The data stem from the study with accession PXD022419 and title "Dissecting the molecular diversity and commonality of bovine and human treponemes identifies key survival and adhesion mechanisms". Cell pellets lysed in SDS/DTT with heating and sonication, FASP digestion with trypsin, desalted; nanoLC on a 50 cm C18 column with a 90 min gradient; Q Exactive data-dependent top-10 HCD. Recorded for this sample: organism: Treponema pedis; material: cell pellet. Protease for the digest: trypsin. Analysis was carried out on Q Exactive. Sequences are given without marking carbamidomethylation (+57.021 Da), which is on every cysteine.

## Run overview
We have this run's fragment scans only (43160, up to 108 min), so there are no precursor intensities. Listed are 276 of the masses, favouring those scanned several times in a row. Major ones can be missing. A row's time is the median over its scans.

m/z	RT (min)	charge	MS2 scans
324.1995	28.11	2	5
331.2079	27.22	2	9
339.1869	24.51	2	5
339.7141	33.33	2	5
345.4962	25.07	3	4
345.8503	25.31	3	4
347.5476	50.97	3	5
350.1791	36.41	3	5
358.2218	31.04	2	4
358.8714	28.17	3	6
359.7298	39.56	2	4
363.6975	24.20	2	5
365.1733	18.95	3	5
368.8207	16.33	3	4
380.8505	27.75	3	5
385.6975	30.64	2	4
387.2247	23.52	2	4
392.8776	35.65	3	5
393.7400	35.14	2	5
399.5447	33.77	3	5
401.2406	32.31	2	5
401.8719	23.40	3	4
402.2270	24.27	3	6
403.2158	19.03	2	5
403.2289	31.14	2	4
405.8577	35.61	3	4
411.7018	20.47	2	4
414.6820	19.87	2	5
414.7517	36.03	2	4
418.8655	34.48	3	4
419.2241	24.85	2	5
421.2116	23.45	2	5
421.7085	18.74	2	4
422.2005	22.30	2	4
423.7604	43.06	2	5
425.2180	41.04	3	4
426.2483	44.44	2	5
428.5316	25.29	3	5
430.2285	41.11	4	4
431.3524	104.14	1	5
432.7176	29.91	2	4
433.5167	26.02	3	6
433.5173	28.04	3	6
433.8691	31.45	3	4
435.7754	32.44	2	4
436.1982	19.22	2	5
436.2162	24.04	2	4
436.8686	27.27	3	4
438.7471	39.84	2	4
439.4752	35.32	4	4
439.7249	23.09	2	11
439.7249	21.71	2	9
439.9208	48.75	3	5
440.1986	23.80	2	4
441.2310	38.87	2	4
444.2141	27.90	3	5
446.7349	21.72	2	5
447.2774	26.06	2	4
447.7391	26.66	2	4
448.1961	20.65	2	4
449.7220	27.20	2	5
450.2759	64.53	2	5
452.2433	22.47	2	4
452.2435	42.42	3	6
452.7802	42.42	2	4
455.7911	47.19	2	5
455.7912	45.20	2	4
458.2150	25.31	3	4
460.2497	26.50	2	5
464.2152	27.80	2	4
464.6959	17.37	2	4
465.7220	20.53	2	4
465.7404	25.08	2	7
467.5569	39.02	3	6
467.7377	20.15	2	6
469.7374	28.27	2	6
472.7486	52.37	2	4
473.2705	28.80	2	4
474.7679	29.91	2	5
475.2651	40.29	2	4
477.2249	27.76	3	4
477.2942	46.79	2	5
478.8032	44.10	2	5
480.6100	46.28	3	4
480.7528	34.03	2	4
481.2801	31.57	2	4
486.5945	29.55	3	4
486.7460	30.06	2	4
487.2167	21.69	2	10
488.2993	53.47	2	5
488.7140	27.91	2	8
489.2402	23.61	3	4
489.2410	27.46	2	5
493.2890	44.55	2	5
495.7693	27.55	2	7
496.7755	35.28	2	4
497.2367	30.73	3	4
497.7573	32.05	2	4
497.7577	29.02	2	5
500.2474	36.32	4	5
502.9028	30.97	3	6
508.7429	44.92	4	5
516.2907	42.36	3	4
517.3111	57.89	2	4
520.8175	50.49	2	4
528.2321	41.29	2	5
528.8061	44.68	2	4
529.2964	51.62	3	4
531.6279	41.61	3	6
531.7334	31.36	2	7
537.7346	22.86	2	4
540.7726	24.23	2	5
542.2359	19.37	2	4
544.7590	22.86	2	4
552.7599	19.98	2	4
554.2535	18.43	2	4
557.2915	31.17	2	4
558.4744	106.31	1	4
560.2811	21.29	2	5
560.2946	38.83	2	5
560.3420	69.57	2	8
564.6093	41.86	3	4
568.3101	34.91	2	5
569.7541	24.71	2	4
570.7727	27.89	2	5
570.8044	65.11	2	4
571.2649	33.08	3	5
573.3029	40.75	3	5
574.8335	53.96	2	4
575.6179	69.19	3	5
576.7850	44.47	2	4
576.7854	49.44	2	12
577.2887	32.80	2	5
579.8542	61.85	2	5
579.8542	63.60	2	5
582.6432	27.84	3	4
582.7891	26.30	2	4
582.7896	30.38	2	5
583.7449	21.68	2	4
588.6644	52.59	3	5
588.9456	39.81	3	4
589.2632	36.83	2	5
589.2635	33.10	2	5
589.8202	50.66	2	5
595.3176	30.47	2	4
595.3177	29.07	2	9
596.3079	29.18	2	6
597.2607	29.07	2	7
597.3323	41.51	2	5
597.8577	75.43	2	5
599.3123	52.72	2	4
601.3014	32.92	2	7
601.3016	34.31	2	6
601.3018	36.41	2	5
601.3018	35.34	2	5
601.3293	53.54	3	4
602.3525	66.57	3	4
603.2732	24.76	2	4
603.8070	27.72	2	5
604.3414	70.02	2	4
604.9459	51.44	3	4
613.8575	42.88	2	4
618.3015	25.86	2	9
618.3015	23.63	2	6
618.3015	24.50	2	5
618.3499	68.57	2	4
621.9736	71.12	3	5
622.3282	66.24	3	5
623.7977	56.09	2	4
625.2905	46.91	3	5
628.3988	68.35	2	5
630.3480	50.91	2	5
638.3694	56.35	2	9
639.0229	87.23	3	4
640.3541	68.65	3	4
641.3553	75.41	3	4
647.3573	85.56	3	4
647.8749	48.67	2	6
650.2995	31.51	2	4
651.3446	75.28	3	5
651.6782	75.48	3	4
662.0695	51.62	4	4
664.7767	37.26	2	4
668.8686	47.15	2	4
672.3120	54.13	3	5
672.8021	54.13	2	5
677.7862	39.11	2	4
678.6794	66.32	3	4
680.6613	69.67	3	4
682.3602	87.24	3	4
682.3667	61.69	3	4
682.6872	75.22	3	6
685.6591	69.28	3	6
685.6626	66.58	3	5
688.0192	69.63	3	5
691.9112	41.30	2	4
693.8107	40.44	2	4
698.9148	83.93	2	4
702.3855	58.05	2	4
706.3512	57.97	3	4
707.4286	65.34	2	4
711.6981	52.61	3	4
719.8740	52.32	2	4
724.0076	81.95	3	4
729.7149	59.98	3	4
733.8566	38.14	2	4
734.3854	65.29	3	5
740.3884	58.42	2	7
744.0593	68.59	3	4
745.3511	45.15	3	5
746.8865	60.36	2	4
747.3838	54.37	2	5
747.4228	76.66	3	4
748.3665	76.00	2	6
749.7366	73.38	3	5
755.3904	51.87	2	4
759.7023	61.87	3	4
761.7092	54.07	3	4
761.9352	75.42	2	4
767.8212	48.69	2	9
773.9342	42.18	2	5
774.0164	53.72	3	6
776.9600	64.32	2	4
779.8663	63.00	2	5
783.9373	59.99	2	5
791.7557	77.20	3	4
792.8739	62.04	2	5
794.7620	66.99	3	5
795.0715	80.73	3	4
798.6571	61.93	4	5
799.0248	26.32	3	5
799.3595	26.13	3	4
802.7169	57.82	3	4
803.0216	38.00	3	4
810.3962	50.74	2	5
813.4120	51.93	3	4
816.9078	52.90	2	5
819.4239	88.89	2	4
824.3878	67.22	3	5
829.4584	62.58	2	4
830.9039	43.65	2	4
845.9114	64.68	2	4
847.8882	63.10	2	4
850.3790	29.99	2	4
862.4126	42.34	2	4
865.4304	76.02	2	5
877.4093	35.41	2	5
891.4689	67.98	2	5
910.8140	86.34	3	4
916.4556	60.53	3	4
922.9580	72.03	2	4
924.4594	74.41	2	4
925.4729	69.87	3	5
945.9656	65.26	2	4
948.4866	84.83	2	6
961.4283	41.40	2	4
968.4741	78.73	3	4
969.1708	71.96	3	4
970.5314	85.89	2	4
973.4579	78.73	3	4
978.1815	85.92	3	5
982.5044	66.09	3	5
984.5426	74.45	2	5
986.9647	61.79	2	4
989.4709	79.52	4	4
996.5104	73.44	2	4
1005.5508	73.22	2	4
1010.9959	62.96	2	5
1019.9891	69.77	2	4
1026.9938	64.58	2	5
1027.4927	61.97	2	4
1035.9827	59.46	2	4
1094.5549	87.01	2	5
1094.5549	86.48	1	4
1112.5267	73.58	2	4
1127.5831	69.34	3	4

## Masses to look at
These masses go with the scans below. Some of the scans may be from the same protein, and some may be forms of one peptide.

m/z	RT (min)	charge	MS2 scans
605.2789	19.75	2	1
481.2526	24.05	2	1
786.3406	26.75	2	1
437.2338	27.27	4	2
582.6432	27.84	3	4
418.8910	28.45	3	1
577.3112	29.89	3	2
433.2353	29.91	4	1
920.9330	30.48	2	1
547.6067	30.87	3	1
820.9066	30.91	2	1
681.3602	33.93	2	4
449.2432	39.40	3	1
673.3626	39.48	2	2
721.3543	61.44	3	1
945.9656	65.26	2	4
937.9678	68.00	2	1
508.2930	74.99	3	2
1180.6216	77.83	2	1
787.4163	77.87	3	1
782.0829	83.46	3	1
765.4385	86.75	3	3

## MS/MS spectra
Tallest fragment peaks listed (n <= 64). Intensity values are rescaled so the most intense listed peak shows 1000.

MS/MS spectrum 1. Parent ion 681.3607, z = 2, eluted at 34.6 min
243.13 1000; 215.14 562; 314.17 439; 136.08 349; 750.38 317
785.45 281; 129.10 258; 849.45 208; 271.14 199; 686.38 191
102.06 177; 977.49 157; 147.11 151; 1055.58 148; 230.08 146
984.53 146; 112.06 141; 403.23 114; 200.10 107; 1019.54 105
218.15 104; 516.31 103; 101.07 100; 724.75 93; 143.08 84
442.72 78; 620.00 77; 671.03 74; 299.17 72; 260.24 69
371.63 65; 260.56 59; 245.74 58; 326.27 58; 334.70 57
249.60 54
Matches:
  LEAAQVSM[Oxidation]LGQAK (99%)
Annotation: 147.11 (y1), 218.15 (y2), 403.23 (y4), 516.31 (y5), 750.38 (y7), 849.45 (y8), 243.13 (b2), 314.17 (b3), 129.10 (y1-H2O), 686.38 (y7-CH4SO), 785.45 (y8-CH4SO), 1055.58 (y11-CH4SO), 215.14 (a2), 143.08 (internal AA), 200.10 (internal AQ), 271.14 (internal AAQ), 299.17 (internal AQV), 101.07 (imm Q), 102.06 (imm E)

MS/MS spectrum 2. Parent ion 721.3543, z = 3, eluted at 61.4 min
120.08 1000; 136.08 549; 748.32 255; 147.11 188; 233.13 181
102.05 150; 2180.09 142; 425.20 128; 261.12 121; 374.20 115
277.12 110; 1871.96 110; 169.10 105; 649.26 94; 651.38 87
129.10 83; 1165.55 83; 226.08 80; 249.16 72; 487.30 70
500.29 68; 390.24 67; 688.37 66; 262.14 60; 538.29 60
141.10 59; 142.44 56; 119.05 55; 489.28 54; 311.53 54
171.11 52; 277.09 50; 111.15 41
Matches:
  DRM[Oxidation]ETVFENPYILIYDK (90%)
Annotation: 147.11 (y1), 262.14 (y2), 425.20 (y3), 538.29 (y4), 651.38 (y5), 649.26 (b5), 748.32 (b6), 129.10 (y1-H2O), 233.13 (internal PY-CO), 261.12 (internal PY), 277.09 (internal M[Oxidation]E), 277.12 (internal FE), 374.20 (internal PYI), 390.24 (internal YIL), 102.05 (imm E), 120.08 (imm F), 136.08 (imm Y)

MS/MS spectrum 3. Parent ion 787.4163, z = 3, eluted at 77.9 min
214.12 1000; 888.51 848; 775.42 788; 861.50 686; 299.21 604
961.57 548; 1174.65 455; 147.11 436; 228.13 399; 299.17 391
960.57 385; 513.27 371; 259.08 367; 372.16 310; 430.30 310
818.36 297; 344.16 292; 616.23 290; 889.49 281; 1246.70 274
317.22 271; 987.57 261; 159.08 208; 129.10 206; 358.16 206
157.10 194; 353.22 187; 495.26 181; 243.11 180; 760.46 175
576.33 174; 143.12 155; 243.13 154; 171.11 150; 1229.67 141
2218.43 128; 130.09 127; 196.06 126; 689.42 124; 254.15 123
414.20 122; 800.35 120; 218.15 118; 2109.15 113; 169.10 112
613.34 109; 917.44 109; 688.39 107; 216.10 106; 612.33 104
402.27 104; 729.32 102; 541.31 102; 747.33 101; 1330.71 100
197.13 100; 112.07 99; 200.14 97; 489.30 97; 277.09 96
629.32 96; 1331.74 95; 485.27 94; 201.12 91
Matches:
  EM[Oxidation]LEDIAVLTGGQVISEELGLK (99%)
Annotation: 147.11 (y1), 317.22 (y3), 430.30 (y4), 688.39 (y6), 775.42 (y7), 888.51 (y8), 987.57 (y9), 1229.67 (y12), 1330.71 (y13), 277.09 (b2), 747.33 (b6), 818.36 (b7), 917.44 (b8), 129.10 (y1-H2O), 130.09 (y1-NH3), 299.21 (y3-H2O), 259.08 (b2-H2O), 372.16 (b3-H2O), 616.23 (b5-H2O), 729.32 (b6-H2O), 800.35 (b7-H2O), 216.10 (internal TGG), 243.11 (internal GGQ), 344.16 (internal TGGQ), 358.16 (internal LED)

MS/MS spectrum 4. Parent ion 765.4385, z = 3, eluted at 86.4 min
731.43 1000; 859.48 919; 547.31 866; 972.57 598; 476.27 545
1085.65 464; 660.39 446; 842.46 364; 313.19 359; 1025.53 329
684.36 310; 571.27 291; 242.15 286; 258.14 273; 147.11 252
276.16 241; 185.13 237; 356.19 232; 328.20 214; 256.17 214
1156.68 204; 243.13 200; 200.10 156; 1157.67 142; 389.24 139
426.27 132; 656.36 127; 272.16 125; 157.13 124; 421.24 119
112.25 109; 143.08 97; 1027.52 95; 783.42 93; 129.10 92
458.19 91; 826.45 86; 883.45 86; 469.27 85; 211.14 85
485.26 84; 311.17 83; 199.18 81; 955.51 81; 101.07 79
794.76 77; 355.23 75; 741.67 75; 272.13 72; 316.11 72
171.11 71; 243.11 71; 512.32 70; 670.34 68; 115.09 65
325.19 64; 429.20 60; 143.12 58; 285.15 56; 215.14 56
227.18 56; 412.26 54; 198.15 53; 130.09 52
Matches:
  AAIEEGIVAGGGLALIQAIASLEK (99%)
Annotation: 147.11 (y1), 276.16 (y2), 389.24 (y3), 476.27 (y4), 547.31 (y5), 660.39 (y6), 731.43 (y7), 859.48 (y8), 972.57 (y9), 1085.65 (y10), 1156.68 (y11), 143.08 (b2), 256.17 (b3), 571.27 (b6), 684.36 (b7), 783.42 (b8), 1025.53 (b12), 129.10 (y1-H2O), 130.09 (y1-NH3), 258.14 (y2-H2O), 842.46 (y8-NH3), 421.24 (y8-H2O++), 115.09 (a2), 143.12 (internal GI-CO), 157.13 (internal AI-CO), 171.11 (internal GI), 185.13 (internal AI), 199.18 (internal LI-CO), 200.10 (internal QA), 215.14 (internal IE-CO), 227.18 (internal LI), 242.15 (internal IQ), 243.11 (internal AGGG), 243.13 (internal IE), 272.16 (internal IAS), 285.15 (internal VAGG), 313.19 (internal IQA), 316.11 (internal EEG), 355.23 (internal LIQ), 426.27 (internal ALIQ), 429.20 (internal IEEG), 101.07 (imm Q)

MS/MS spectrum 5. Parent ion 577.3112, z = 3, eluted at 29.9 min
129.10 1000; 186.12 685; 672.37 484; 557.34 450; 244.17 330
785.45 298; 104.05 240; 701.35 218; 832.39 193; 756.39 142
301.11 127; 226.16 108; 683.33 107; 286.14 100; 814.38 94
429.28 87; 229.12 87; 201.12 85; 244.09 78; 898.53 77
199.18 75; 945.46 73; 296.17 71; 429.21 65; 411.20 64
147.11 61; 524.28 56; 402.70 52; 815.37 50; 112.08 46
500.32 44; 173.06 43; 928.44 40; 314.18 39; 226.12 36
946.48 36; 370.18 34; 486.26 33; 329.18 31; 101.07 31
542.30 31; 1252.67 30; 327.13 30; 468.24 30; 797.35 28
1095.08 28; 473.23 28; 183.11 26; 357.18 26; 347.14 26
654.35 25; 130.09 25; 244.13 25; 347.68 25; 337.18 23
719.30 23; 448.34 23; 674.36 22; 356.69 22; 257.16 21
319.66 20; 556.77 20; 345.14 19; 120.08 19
Matches:
  IDKENTMIIDGAGKPK (99%)
Annotation: 147.11 (y1), 244.17 (y2), 429.28 (y4), 500.32 (y5), 557.34 (y6), 672.37 (y7), 785.45 (y8), 898.53 (y9), 229.12 (b2), 486.26 (b4), 701.35 (b6), 832.39 (b7), 945.46 (b8), 473.23 (b8++), 129.10 (y1-H2O), 130.09 (y1-NH3), 226.16 (y2-H2O), 654.35 (y7-H2O), 468.24 (b4-H2O), 683.33 (b6-H2O), 814.38 (b7-H2O), 815.37 (b7-NH3), 928.44 (b8-NH3), 201.12 (a2), 173.06 (internal DG), 186.12 (internal GK), 244.09 (internal EN), 244.13 (internal DK), 257.16 (internal AGK), 286.14 (internal IDG), 301.11 (internal DGAG), 314.18 (internal GAGK), 327.13 (internal ENT-H2O), 345.14 (internal ENT), 347.14 (internal NTM), 357.18 (internal IDGA), 104.05 (imm M)

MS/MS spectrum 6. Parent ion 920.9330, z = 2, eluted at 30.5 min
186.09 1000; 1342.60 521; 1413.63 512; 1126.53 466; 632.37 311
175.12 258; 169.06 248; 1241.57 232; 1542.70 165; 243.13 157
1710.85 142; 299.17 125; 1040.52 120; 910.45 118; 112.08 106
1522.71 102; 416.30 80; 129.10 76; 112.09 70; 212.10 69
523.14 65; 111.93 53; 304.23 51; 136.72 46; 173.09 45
Matches:
  GQLEATDSEYDSEKLR (99%)
Annotation: 175.12 (y1), 416.30 (y3), 632.37 (y5), 910.45 (y7), 1126.53 (y9), 1241.57 (y10), 1342.60 (y11), 1413.63 (y12), 1542.70 (y13), 186.09 (b2), 299.17 (b3), 169.06 (b2-NH3), 173.09 (internal AT), 243.13 (internal LE), 112.09 (imm R-NH3)

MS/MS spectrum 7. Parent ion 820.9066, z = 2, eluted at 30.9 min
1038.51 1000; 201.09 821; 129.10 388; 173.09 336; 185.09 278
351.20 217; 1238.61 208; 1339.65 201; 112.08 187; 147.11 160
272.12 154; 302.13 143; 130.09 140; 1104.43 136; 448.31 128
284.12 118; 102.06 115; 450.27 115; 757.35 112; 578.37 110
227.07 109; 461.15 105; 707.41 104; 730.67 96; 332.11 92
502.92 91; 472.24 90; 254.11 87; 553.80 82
Matches:
  AETTSLSEDEKVGFK (99%)
Annotation: 147.11 (y1), 351.20 (y3), 450.27 (y4), 578.37 (y5), 707.41 (y6), 1038.51 (y9), 1238.61 (y11), 201.09 (b2), 302.13 (b3), 129.10 (y1-H2O), 130.09 (y1-NH3), 284.12 (b3-H2O), 173.09 (a2), 332.11 (internal SED), 461.15 (internal SEDE), 472.24 (internal DEKV), 102.06 (imm E)

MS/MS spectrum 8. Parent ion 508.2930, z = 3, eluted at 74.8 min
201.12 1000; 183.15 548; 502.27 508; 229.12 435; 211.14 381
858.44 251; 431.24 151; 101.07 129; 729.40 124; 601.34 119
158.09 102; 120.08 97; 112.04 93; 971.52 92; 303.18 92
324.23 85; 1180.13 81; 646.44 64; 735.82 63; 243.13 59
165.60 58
Matches:
  DLLPLLEQVAQAGR (99%)
Annotation: 303.18 (y3), 431.24 (y4), 502.27 (y5), 601.34 (y6), 729.40 (y7), 858.44 (y8), 971.52 (y9), 229.12 (b2), 158.09 (y1-NH3), 201.12 (a2), 183.15 (internal LP-CO), 211.14 (internal LP), 243.13 (internal LE), 324.23 (internal LLP), 101.07 (imm Q)

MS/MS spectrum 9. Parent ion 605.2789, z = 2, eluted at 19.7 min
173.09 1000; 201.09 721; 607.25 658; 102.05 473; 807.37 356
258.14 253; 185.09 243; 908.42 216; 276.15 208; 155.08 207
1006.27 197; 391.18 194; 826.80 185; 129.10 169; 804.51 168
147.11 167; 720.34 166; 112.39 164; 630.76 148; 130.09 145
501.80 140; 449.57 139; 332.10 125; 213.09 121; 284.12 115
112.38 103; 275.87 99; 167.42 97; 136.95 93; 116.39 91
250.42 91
Compared with scan 7, the neutral mass is about 431.26 Da lighter. Recurring here: scan 7's b2 and y1. Shifted by that mass: that scan's y6 to 276.15 (y2 here), y9 to 607.25 (y5 here), y11 to 807.37 (y7 here).
Matches:
  AETTSLSEDEK (99%)
Annotation: 147.11 (y1), 276.15 (y2), 391.18 (y3), 607.25 (y5), 720.34 (y6), 807.37 (y7), 908.42 (y8), 201.09 (b2), 129.10 (y1-H2O), 130.09 (y1-NH3), 258.14 (y2-H2O), 284.12 (b3-H2O), 173.09 (a2), 102.05 (imm E)

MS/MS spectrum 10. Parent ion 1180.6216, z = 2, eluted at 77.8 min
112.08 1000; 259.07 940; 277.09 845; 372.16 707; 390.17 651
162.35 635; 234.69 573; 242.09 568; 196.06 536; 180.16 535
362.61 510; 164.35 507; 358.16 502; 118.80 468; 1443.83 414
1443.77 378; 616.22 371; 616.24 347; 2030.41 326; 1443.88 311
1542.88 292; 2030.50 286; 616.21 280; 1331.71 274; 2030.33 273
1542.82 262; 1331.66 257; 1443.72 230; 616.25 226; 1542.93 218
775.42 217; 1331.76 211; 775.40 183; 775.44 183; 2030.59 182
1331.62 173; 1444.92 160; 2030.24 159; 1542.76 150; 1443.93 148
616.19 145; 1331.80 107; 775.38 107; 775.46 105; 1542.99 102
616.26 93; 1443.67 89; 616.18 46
Matches:
  EM[Oxidation]LEDIAVLTGGQVISEELGLK (60%)
  something else (40%)
Annotation: 775.42 (y7), 1542.88 (y15), 277.09 (b2), 390.17 (b3), 259.07 (b2-H2O), 372.16 (b3-H2O)

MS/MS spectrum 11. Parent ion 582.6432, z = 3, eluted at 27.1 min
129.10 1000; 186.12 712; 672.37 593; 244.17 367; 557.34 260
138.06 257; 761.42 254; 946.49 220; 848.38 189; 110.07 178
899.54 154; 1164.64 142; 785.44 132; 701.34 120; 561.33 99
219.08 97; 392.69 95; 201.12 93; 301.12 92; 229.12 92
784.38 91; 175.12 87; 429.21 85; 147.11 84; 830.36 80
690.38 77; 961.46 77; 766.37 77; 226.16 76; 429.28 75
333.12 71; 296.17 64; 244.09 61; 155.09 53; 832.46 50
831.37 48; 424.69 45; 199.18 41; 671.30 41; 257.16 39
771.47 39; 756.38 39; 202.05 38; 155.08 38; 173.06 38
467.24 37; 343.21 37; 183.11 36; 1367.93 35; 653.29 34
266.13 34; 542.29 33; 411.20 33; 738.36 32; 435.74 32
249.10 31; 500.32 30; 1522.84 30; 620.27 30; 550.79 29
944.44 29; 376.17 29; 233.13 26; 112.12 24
Against scan 5, this peptide measures about 16.00 Da heavier. Recurring here: that scan's b6, y1, y2, y4, y5, y6, y7 and y8. Moved by the same mass: scan 5's b7 to 848.38, b8 to 961.46.
Matches:
  IDKENTM[Oxidation]IIDGAGKPK (99%)
Annotation: 147.11 (y1), 244.17 (y2), 429.28 (y4), 500.32 (y5), 557.34 (y6), 672.37 (y7), 785.44 (y8), 229.12 (b2), 701.34 (b6), 848.38 (b7), 424.69 (b7++), 961.46 (b8), 129.10 (y1-H2O), 226.16 (y2-H2O), 784.38 (b7-CH4SO), 830.36 (b7-H2O), 944.44 (b8-NH3), 201.12 (a2), 244.09 (internal DGA), 257.16 (internal AGK), 301.12 (internal DGAG)
Probably co-isolated: AM[Oxidation]NAAESVSIR (2+), giving 175.12 (y1), 219.08 (b2), 333.12 (b3), 561.33 (y5), 690.38 (y6), 761.42 (y7), 946.49 (y9)

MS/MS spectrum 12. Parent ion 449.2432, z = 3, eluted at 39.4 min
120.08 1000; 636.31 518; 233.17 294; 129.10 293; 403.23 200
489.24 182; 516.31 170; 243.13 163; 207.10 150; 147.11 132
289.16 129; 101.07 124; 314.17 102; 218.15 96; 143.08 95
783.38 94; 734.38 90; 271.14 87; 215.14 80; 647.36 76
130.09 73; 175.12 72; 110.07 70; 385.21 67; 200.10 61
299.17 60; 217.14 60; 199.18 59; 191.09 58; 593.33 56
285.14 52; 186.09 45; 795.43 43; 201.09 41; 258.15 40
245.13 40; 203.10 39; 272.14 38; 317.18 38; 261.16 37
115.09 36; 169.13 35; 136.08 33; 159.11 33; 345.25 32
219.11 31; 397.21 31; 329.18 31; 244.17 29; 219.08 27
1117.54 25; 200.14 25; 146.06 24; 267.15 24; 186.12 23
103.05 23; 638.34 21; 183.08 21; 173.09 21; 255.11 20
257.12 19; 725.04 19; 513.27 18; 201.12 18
Against scan 1, this peptide measures about 16.00 Da lighter. Recurring here: that scan's b2, b3, y1, y2, y4 and y5. Moved by the same mass: that scan's y7 to 734.38.
Matches:
  LEAAQVSMLGQAK (99%)
Annotation: 147.11 (y1), 218.15 (y2), 403.23 (y4), 516.31 (y5), 647.36 (y6), 734.38 (y7), 243.13 (b2), 314.17 (b3), 385.21 (b4), 513.27 (b5), 129.10 (y1-H2O), 130.09 (y1-NH3), 200.14 (y2-H2O), 201.12 (y2-NH3), 329.18 (y3-NH3), 215.14 (a2), 257.12 (internal GQA), 271.14 (internal AAQ), 299.17 (internal AQV), 101.07 (imm Q)

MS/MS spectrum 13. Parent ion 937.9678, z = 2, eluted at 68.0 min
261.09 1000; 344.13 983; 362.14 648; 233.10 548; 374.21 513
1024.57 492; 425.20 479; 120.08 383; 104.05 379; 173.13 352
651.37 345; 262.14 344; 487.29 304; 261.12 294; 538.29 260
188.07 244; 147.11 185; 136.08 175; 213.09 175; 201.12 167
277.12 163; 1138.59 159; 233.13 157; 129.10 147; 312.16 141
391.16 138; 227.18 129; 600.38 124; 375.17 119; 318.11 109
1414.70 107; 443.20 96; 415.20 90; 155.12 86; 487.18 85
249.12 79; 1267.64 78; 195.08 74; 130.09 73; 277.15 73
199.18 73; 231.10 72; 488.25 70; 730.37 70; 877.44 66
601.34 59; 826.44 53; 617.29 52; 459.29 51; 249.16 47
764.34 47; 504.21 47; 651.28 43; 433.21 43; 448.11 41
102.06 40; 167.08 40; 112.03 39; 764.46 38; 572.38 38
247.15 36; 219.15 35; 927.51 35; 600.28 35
Against scan 2, this peptide measures about 287.12 Da lighter. The peaks in common include scan 2's y1, y2, y3, y4 and y5. Shifted by that mass: scan 2's b5 to 362.14 (b3 here).
Matches:
  METVFENPYILIYDK (99%)
Annotation: 147.11 (y1), 262.14 (y2), 425.20 (y3), 538.29 (y4), 651.37 (y5), 764.46 (y6), 927.51 (y7), 1024.57 (y8), 1138.59 (y9), 1267.64 (y10), 1414.70 (y11), 261.09 (b2), 362.14 (b3), 129.10 (y1-H2O), 130.09 (y1-NH3), 344.13 (b3-H2O), 443.20 (b4-H2O), 233.10 (a2), 173.13 (internal TV-CO), 199.18 (internal IL-CO), 201.12 (internal TV), 213.09 (internal ET-H2O), 219.15 (internal VF-CO), 227.18 (internal IL), 231.10 (internal ET), 233.13 (internal PY-CO), 247.15 (internal VF), 249.12 (internal FE-CO), 249.16 (internal YI-CO), 261.12 (internal PY), 277.12 (internal FE), 277.15 (internal YI), 374.21 (internal PYI), 375.17 (internal NPY), 391.16 (internal FEN), 487.29 (internal PYIL), 488.25 (internal NPYI), 504.21 (internal ENPY), 600.38 (internal PYILI), 102.06 (imm E), 104.05 (imm M), 120.08 (imm F), 136.08 (imm Y)

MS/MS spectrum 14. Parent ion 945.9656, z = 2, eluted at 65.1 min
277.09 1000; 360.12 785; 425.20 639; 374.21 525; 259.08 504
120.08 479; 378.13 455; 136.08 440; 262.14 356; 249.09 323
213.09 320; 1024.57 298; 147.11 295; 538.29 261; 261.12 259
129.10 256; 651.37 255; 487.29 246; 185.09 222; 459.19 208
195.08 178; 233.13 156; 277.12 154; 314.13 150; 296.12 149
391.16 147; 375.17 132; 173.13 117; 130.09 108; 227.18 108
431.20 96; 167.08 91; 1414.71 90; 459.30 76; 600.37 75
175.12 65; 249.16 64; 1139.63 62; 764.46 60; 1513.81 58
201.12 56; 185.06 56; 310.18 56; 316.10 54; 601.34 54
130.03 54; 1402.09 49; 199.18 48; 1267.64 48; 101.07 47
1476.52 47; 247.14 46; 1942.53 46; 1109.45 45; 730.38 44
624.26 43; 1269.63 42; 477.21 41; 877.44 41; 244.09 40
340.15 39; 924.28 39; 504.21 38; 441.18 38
Compared with scan 13, this peptide measures about 16.00 Da heavier. Shared peaks include scan 13's y1, y2, y3, y4, y5, y6 and y8. Shifted by that mass: scan 13's b2 to 277.09, b3 to 378.13.
Matches:
  M[Oxidation]ETVFENPYILIYDK (99%)
Annotation: 147.11 (y1), 262.14 (y2), 425.20 (y3), 538.29 (y4), 651.37 (y5), 764.46 (y6), 1024.57 (y8), 1513.81 (y12), 277.09 (b2), 378.13 (b3), 129.10 (y1-H2O), 130.09 (y1-NH3), 213.09 (b2-CH4SO), 259.08 (b2-H2O), 314.13 (b3-CH4SO), 360.12 (b3-H2O), 249.09 (a2), 173.13 (internal TV-CO), 199.18 (internal IL-CO), 201.12 (internal TV), 227.18 (internal IL), 233.13 (internal PY-CO), 244.09 (internal EN), 247.14 (internal VF), 261.12 (internal PY), 277.12 (internal FE), 374.21 (internal PYI), 375.17 (internal NPY), 391.16 (internal FEN), 487.29 (internal PYIL), 504.21 (internal ENPY), 120.08 (imm F), 136.08 (imm Y)

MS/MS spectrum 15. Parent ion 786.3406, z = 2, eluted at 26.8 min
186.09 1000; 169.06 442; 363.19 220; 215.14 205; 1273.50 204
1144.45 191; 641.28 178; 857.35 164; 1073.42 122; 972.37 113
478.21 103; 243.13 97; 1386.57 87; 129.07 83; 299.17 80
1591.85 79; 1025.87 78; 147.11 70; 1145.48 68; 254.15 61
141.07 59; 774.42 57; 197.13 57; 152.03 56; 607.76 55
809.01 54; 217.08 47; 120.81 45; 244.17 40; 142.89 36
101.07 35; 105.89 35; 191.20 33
Relative to scan 6, the neutral mass is about 269.18 Da lighter. Shared peaks include that scan's b2 and b3. Shifted by that mass: scan 6's y3 to 147.11 (y1 here), y5 to 363.19 (y3 here), y7 to 641.28 (y5 here), y9 to 857.35 (y7 here), y10 to 972.37 (y8 here).
Matches:
  GQLEATDSEYDSEK (99%)
Annotation: 147.11 (y1), 363.19 (y3), 478.21 (y4), 641.28 (y5), 857.35 (y7), 972.37 (y8), 1073.42 (y9), 1144.45 (y10), 1273.50 (y11), 1386.57 (y12), 186.09 (b2), 299.17 (b3), 169.06 (b2-NH3), 215.14 (internal LE-CO), 217.08 (internal TD), 243.13 (internal LE), 101.07 (imm Q)

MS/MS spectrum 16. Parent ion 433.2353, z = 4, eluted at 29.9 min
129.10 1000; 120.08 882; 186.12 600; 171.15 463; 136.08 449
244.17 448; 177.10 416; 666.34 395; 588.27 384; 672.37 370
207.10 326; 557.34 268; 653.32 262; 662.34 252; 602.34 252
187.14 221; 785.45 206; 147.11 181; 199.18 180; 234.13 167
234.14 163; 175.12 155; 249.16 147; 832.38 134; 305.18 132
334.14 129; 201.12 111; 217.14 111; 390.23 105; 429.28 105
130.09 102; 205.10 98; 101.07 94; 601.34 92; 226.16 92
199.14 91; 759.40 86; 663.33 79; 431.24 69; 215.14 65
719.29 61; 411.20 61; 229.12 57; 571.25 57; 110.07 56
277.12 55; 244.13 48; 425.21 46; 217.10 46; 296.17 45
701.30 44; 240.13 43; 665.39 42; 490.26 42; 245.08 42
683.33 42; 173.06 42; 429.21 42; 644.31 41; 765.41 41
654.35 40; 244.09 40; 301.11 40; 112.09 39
The same neutral mass as scan 5, in a different charge state and at about the same time. Recurring here: scan 5's b2, b7, y1, y2, y4, y6, y7 and y8.
Matches:
  IDKENTMIIDGAGKPK (99%)
Annotation: 147.11 (y1), 244.17 (y2), 429.28 (y4), 557.34 (y6), 672.37 (y7), 785.45 (y8), 229.12 (b2), 832.38 (b7), 129.10 (y1-H2O), 130.09 (y1-NH3), 226.16 (y2-H2O), 654.35 (y7-H2O), 683.33 (b6-H2O), 201.12 (a2)

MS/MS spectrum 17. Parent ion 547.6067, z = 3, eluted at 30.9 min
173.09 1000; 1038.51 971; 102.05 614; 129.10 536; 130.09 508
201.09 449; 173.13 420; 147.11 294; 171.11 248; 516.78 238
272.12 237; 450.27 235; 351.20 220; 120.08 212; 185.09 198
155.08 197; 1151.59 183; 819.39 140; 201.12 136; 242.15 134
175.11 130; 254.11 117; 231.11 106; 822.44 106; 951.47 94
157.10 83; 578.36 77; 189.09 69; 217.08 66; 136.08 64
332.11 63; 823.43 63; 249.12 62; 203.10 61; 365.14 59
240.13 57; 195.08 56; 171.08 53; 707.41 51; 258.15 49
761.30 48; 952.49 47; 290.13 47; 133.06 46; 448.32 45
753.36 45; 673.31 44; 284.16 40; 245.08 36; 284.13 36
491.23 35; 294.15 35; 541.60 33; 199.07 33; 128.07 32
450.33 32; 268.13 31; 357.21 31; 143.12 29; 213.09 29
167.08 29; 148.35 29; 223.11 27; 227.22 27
The same neutral mass as scan 7, in a different charge state and at about the same time. The peaks in common include scan 7's b2, y1, y3, y4, y5, y6 and y9.
Matches:
  AETTSLSEDEKVGFK (99%)
Annotation: 147.11 (y1), 351.20 (y3), 450.27 (y4), 578.36 (y5), 707.41 (y6), 822.44 (y7), 951.47 (y8), 1038.51 (y9), 1151.59 (y10), 201.09 (b2), 129.10 (y1-H2O), 130.09 (y1-NH3), 284.13 (b3-H2O), 173.09 (a2), 541.60 (prec-H2O+++), 157.10 (internal VG), 171.08 (internal TS-H2O), 173.13 (internal SL-CO), 175.11 (internal TT-CO), 185.09 (internal TT-H2O), 189.09 (internal TS), 199.07 (internal SE-H2O), 201.12 (internal SL), 203.10 (internal TT), 217.08 (internal SE), 240.13 (internal EK-H2O), 245.08 (internal ED), 258.15 (internal EK), 272.12 (internal TTS-H2O), 290.13 (internal TTS), 332.11 (internal SED), 357.21 (internal EKV), 102.05 (imm E), 120.08 (imm F)

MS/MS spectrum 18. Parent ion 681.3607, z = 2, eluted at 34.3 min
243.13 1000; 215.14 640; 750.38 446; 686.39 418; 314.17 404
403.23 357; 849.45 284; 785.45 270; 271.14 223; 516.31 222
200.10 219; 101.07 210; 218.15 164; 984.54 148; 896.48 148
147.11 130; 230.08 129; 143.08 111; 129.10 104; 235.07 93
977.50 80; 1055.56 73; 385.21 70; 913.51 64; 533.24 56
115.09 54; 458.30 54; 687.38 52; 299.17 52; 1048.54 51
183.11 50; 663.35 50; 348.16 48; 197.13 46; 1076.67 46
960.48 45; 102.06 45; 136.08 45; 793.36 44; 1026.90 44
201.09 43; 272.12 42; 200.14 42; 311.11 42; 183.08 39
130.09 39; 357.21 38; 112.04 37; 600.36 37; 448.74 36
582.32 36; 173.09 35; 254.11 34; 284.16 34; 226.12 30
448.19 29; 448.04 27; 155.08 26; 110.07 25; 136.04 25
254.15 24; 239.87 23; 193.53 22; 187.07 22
The same precursor as scan 1 and at about the same time. Recurring here: that scan's b2, b3, y1, y2, y4, y5, y7 and y8.
Matches:
  LEAAQVSM[Oxidation]LGQAK (99%)
Annotation: 147.11 (y1), 218.15 (y2), 403.23 (y4), 516.31 (y5), 663.35 (y6), 750.38 (y7), 849.45 (y8), 977.50 (y9), 1048.54 (y10), 243.13 (b2), 314.17 (b3), 385.21 (b4), 129.10 (y1-H2O), 130.09 (y1-NH3), 200.14 (y2-H2O), 686.39 (y7-CH4SO), 785.45 (y8-CH4SO), 913.51 (y9-CH4SO), 960.48 (y9-NH3), 215.14 (a2), 357.21 (a4), 115.09 (internal AA-CO), 143.08 (internal AA), 173.09 (internal EA-CO), 183.08 (internal EA-H2O), 200.10 (internal AQ), 201.09 (internal EA), 235.07 (internal SM[Oxidation]), 254.11 (internal EAA-H2O), 271.14 (internal AAQ), 272.12 (internal EAA), 299.17 (internal AQV), 348.16 (internal SM[Oxidation]L), 101.07 (imm Q), 102.06 (imm E)

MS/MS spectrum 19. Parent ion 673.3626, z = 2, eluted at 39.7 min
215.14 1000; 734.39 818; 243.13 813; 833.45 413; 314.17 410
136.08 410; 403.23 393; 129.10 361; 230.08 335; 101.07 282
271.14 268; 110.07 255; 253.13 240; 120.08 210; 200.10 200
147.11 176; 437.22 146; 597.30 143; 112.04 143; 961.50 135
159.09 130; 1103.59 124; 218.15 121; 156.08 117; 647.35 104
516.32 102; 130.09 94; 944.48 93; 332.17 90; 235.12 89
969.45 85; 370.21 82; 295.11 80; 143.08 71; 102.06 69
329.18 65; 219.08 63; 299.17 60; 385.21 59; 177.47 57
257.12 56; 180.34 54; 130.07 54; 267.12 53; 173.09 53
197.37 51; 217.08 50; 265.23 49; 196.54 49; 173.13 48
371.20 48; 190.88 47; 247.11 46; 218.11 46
Same neutral mass as scan 12, in a different charge state and at about the same time. Recurring here: that scan's b3, b4, y1, y2, y4, y5, y6 and y7.
Matches:
  LEAAQVSMLGQAK (99%)
Annotation: 147.11 (y1), 218.15 (y2), 403.23 (y4), 516.32 (y5), 647.35 (y6), 734.39 (y7), 833.45 (y8), 961.50 (y9), 1103.59 (y11), 243.13 (b2), 314.17 (b3), 385.21 (b4), 129.10 (y1-H2O), 130.09 (y1-NH3), 329.18 (y3-NH3), 944.48 (y9-NH3), 215.14 (a2), 143.08 (internal AA), 200.10 (internal AQ), 219.08 (internal SM), 271.14 (internal AAQ), 299.17 (internal AQV), 370.21 (internal AAQV), 101.07 (imm Q), 102.06 (imm E)

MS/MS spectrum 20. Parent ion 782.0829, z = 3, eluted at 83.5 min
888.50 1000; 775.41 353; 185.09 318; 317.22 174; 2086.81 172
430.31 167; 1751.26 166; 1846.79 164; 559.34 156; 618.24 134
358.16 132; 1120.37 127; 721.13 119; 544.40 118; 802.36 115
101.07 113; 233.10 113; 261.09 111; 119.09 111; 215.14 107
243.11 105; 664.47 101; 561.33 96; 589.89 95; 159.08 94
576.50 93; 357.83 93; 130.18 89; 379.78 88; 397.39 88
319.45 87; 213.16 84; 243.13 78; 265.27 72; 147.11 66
Compared with scan 3, this peptide measures about 16.00 Da lighter. Recurring here: that scan's y1, y3, y4, y7 and y8. Moved by the same mass: that scan's b2 to 261.09, b7 to 802.36.
Matches:
  EMLEDIAVLTGGQVISEELGLK (90%)
Annotation: 147.11 (y1), 317.22 (y3), 430.31 (y4), 559.34 (y5), 775.41 (y7), 888.50 (y8), 261.09 (b2), 618.24 (b5), 802.36 (b7), 233.10 (a2), 159.08 (internal TG), 215.14 (internal LT), 243.11 (internal GGQ), 243.13 (internal LE), 358.16 (internal LED), 101.07 (imm Q)

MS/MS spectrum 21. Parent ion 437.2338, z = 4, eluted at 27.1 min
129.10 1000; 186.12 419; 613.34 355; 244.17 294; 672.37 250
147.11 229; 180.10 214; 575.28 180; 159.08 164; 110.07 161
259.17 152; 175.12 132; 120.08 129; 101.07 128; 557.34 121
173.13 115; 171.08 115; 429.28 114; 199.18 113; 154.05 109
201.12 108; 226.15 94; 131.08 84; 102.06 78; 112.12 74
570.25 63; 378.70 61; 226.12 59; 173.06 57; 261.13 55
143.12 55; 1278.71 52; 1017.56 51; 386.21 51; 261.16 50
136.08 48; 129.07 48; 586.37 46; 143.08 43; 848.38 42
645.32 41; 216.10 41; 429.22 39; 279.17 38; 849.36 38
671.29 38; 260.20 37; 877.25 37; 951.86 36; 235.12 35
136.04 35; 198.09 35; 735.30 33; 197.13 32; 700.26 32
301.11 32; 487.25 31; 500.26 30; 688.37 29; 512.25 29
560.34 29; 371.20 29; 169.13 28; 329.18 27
Same neutral mass as scan 11, in a different charge state and at about the same time. Recurring here: that scan's b7, y1, y2, y4, y6 and y7.
Matches:
  IDKENTM[Oxidation]IIDGAGKPK (90%)
Annotation: 147.11 (y1), 244.17 (y2), 429.28 (y4), 557.34 (y6), 279.17 (y6++), 672.37 (y7), 848.38 (b7), 129.10 (y1-H2O), 226.15 (y2-H2O), 235.12 (b4-NH3++), 201.12 (a2), 102.06 (imm E)

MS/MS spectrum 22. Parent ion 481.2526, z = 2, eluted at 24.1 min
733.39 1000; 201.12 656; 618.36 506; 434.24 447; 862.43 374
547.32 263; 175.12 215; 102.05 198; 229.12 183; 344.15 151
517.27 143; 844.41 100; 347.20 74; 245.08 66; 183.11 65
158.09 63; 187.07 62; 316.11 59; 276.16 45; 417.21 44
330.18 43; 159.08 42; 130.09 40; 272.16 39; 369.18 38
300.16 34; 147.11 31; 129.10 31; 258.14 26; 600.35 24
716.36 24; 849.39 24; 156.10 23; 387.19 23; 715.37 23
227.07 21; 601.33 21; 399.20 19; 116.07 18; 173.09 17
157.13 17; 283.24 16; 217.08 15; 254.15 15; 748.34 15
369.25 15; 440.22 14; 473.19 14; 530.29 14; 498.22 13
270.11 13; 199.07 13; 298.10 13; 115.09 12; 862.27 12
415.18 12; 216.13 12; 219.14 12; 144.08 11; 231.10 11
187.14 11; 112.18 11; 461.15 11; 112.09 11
Matches:
  VEDALSATR (99%)
Annotation: 175.12 (y1), 276.16 (y2), 347.20 (y3), 434.24 (y4), 547.32 (y5), 618.36 (y6), 733.39 (y7), 862.43 (y8), 229.12 (b2), 344.15 (b3), 415.18 (b4), 158.09 (y1-NH3), 330.18 (y3-NH3), 417.21 (y4-NH3), 530.29 (y5-NH3), 601.33 (y6-NH3), 715.37 (y7-H2O), 716.36 (y7-NH3), 844.41 (y8-H2O), 201.12 (a2), 387.19 (a4), 159.08 (internal SA), 173.09 (internal AT), 187.07 (internal DA), 217.08 (internal ED-CO), 227.07 (internal ED-H2O), 245.08 (internal ED), 254.15 (internal ALS-H2O), 272.16 (internal ALS), 298.10 (internal EDA-H2O), 300.16 (internal DAL), 316.11 (internal EDA), 112.09 (imm R-NH3)

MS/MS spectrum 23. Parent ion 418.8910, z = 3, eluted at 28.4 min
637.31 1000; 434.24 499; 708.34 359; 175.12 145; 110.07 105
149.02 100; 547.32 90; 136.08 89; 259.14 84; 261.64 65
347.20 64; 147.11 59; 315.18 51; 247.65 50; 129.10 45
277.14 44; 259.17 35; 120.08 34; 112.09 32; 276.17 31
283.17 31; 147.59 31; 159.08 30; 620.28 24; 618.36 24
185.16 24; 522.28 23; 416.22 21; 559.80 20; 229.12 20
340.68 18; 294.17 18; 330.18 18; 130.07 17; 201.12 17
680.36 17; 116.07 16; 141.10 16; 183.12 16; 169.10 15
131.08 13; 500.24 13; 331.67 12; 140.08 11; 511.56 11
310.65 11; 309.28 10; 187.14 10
Against scan 22, this peptide measures about 293.16 Da heavier. Recurring here: that scan's y1, y2, y3, y4, y5 and y6. Moved by the same mass: that scan's b2 to 522.28 (b4 here), b3 to 637.31 (b5 here), b4 to 708.34 (b6 here).
Matches:
  HRVEDALSATR (99%)
Annotation: 175.12 (y1), 276.17 (y2), 347.20 (y3), 434.24 (y4), 547.32 (y5), 618.36 (y6), 294.17 (b2), 147.59 (b2++), 522.28 (b4), 261.64 (b4++), 637.31 (b5), 708.34 (b6), 259.14 (y2-NH3), 330.18 (y3-NH3), 416.22 (y4-H2O), 277.14 (b2-NH3), 620.28 (b5-NH3), 131.08 (internal SA-CO), 159.08 (internal SA), 201.12 (internal LS), 229.12 (internal VE), 110.07 (imm H), 112.09 (imm R-NH3)

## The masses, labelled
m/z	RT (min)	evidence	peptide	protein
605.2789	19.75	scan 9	AETTSLSEDEK	groEL
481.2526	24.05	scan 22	VEDALSATR	groEL
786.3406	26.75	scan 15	GQLEATDSEYDSEK	groEL
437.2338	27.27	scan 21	IDKENTM[Oxidation]IIDGAGKPK	groEL
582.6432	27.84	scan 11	IDKENTM[Oxidation]IIDGAGKPK	groEL
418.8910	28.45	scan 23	HRVEDALSATR	groEL
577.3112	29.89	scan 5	IDKENTMIIDGAGKPK	groEL
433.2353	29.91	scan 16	IDKENTMIIDGAGKPK	groEL
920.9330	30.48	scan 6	GQLEATDSEYDSEKLR	groEL
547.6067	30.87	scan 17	AETTSLSEDEKVGFK	groEL
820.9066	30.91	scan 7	AETTSLSEDEKVGFK	groEL
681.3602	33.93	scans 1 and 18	LEAAQVSM[Oxidation]LGQAK	groEL
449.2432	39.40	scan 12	LEAAQVSMLGQAK	groEL
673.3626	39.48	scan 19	LEAAQVSMLGQAK	groEL
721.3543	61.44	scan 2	DRM[Oxidation]ETVFENPYILIYDK	groEL
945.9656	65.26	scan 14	M[Oxidation]ETVFENPYILIYDK	groEL
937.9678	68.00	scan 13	METVFENPYILIYDK	groEL
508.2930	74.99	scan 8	DLLPLLEQVAQAGR	groEL
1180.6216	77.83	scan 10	EM[Oxidation]LEDIAVLTGGQVISEELGLK (uncertain)	groEL, if the peptide is right
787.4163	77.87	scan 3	EM[Oxidation]LEDIAVLTGGQVISEELGLK	groEL
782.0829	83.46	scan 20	EMLEDIAVLTGGQVISEELGLK	groEL
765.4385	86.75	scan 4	AAIEEGIVAGGGLALIQAIASLEK	groEL

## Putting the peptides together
- Scans 1, 2, 3, 4, 5, 6, 7, 8, 9, 11, 12, 13, 14, 15, 16, 17, 18, 19, 20, 21, 22 and 23: 13 peptides of Chaperonin GroEL (groEL, S5ZQ70, Treponema pedis). These scans cover residues 208-224, 231-244, 286-320, 324-339, 350-365 and 393-442 of its 544 residues. Scan 10 may belong here too.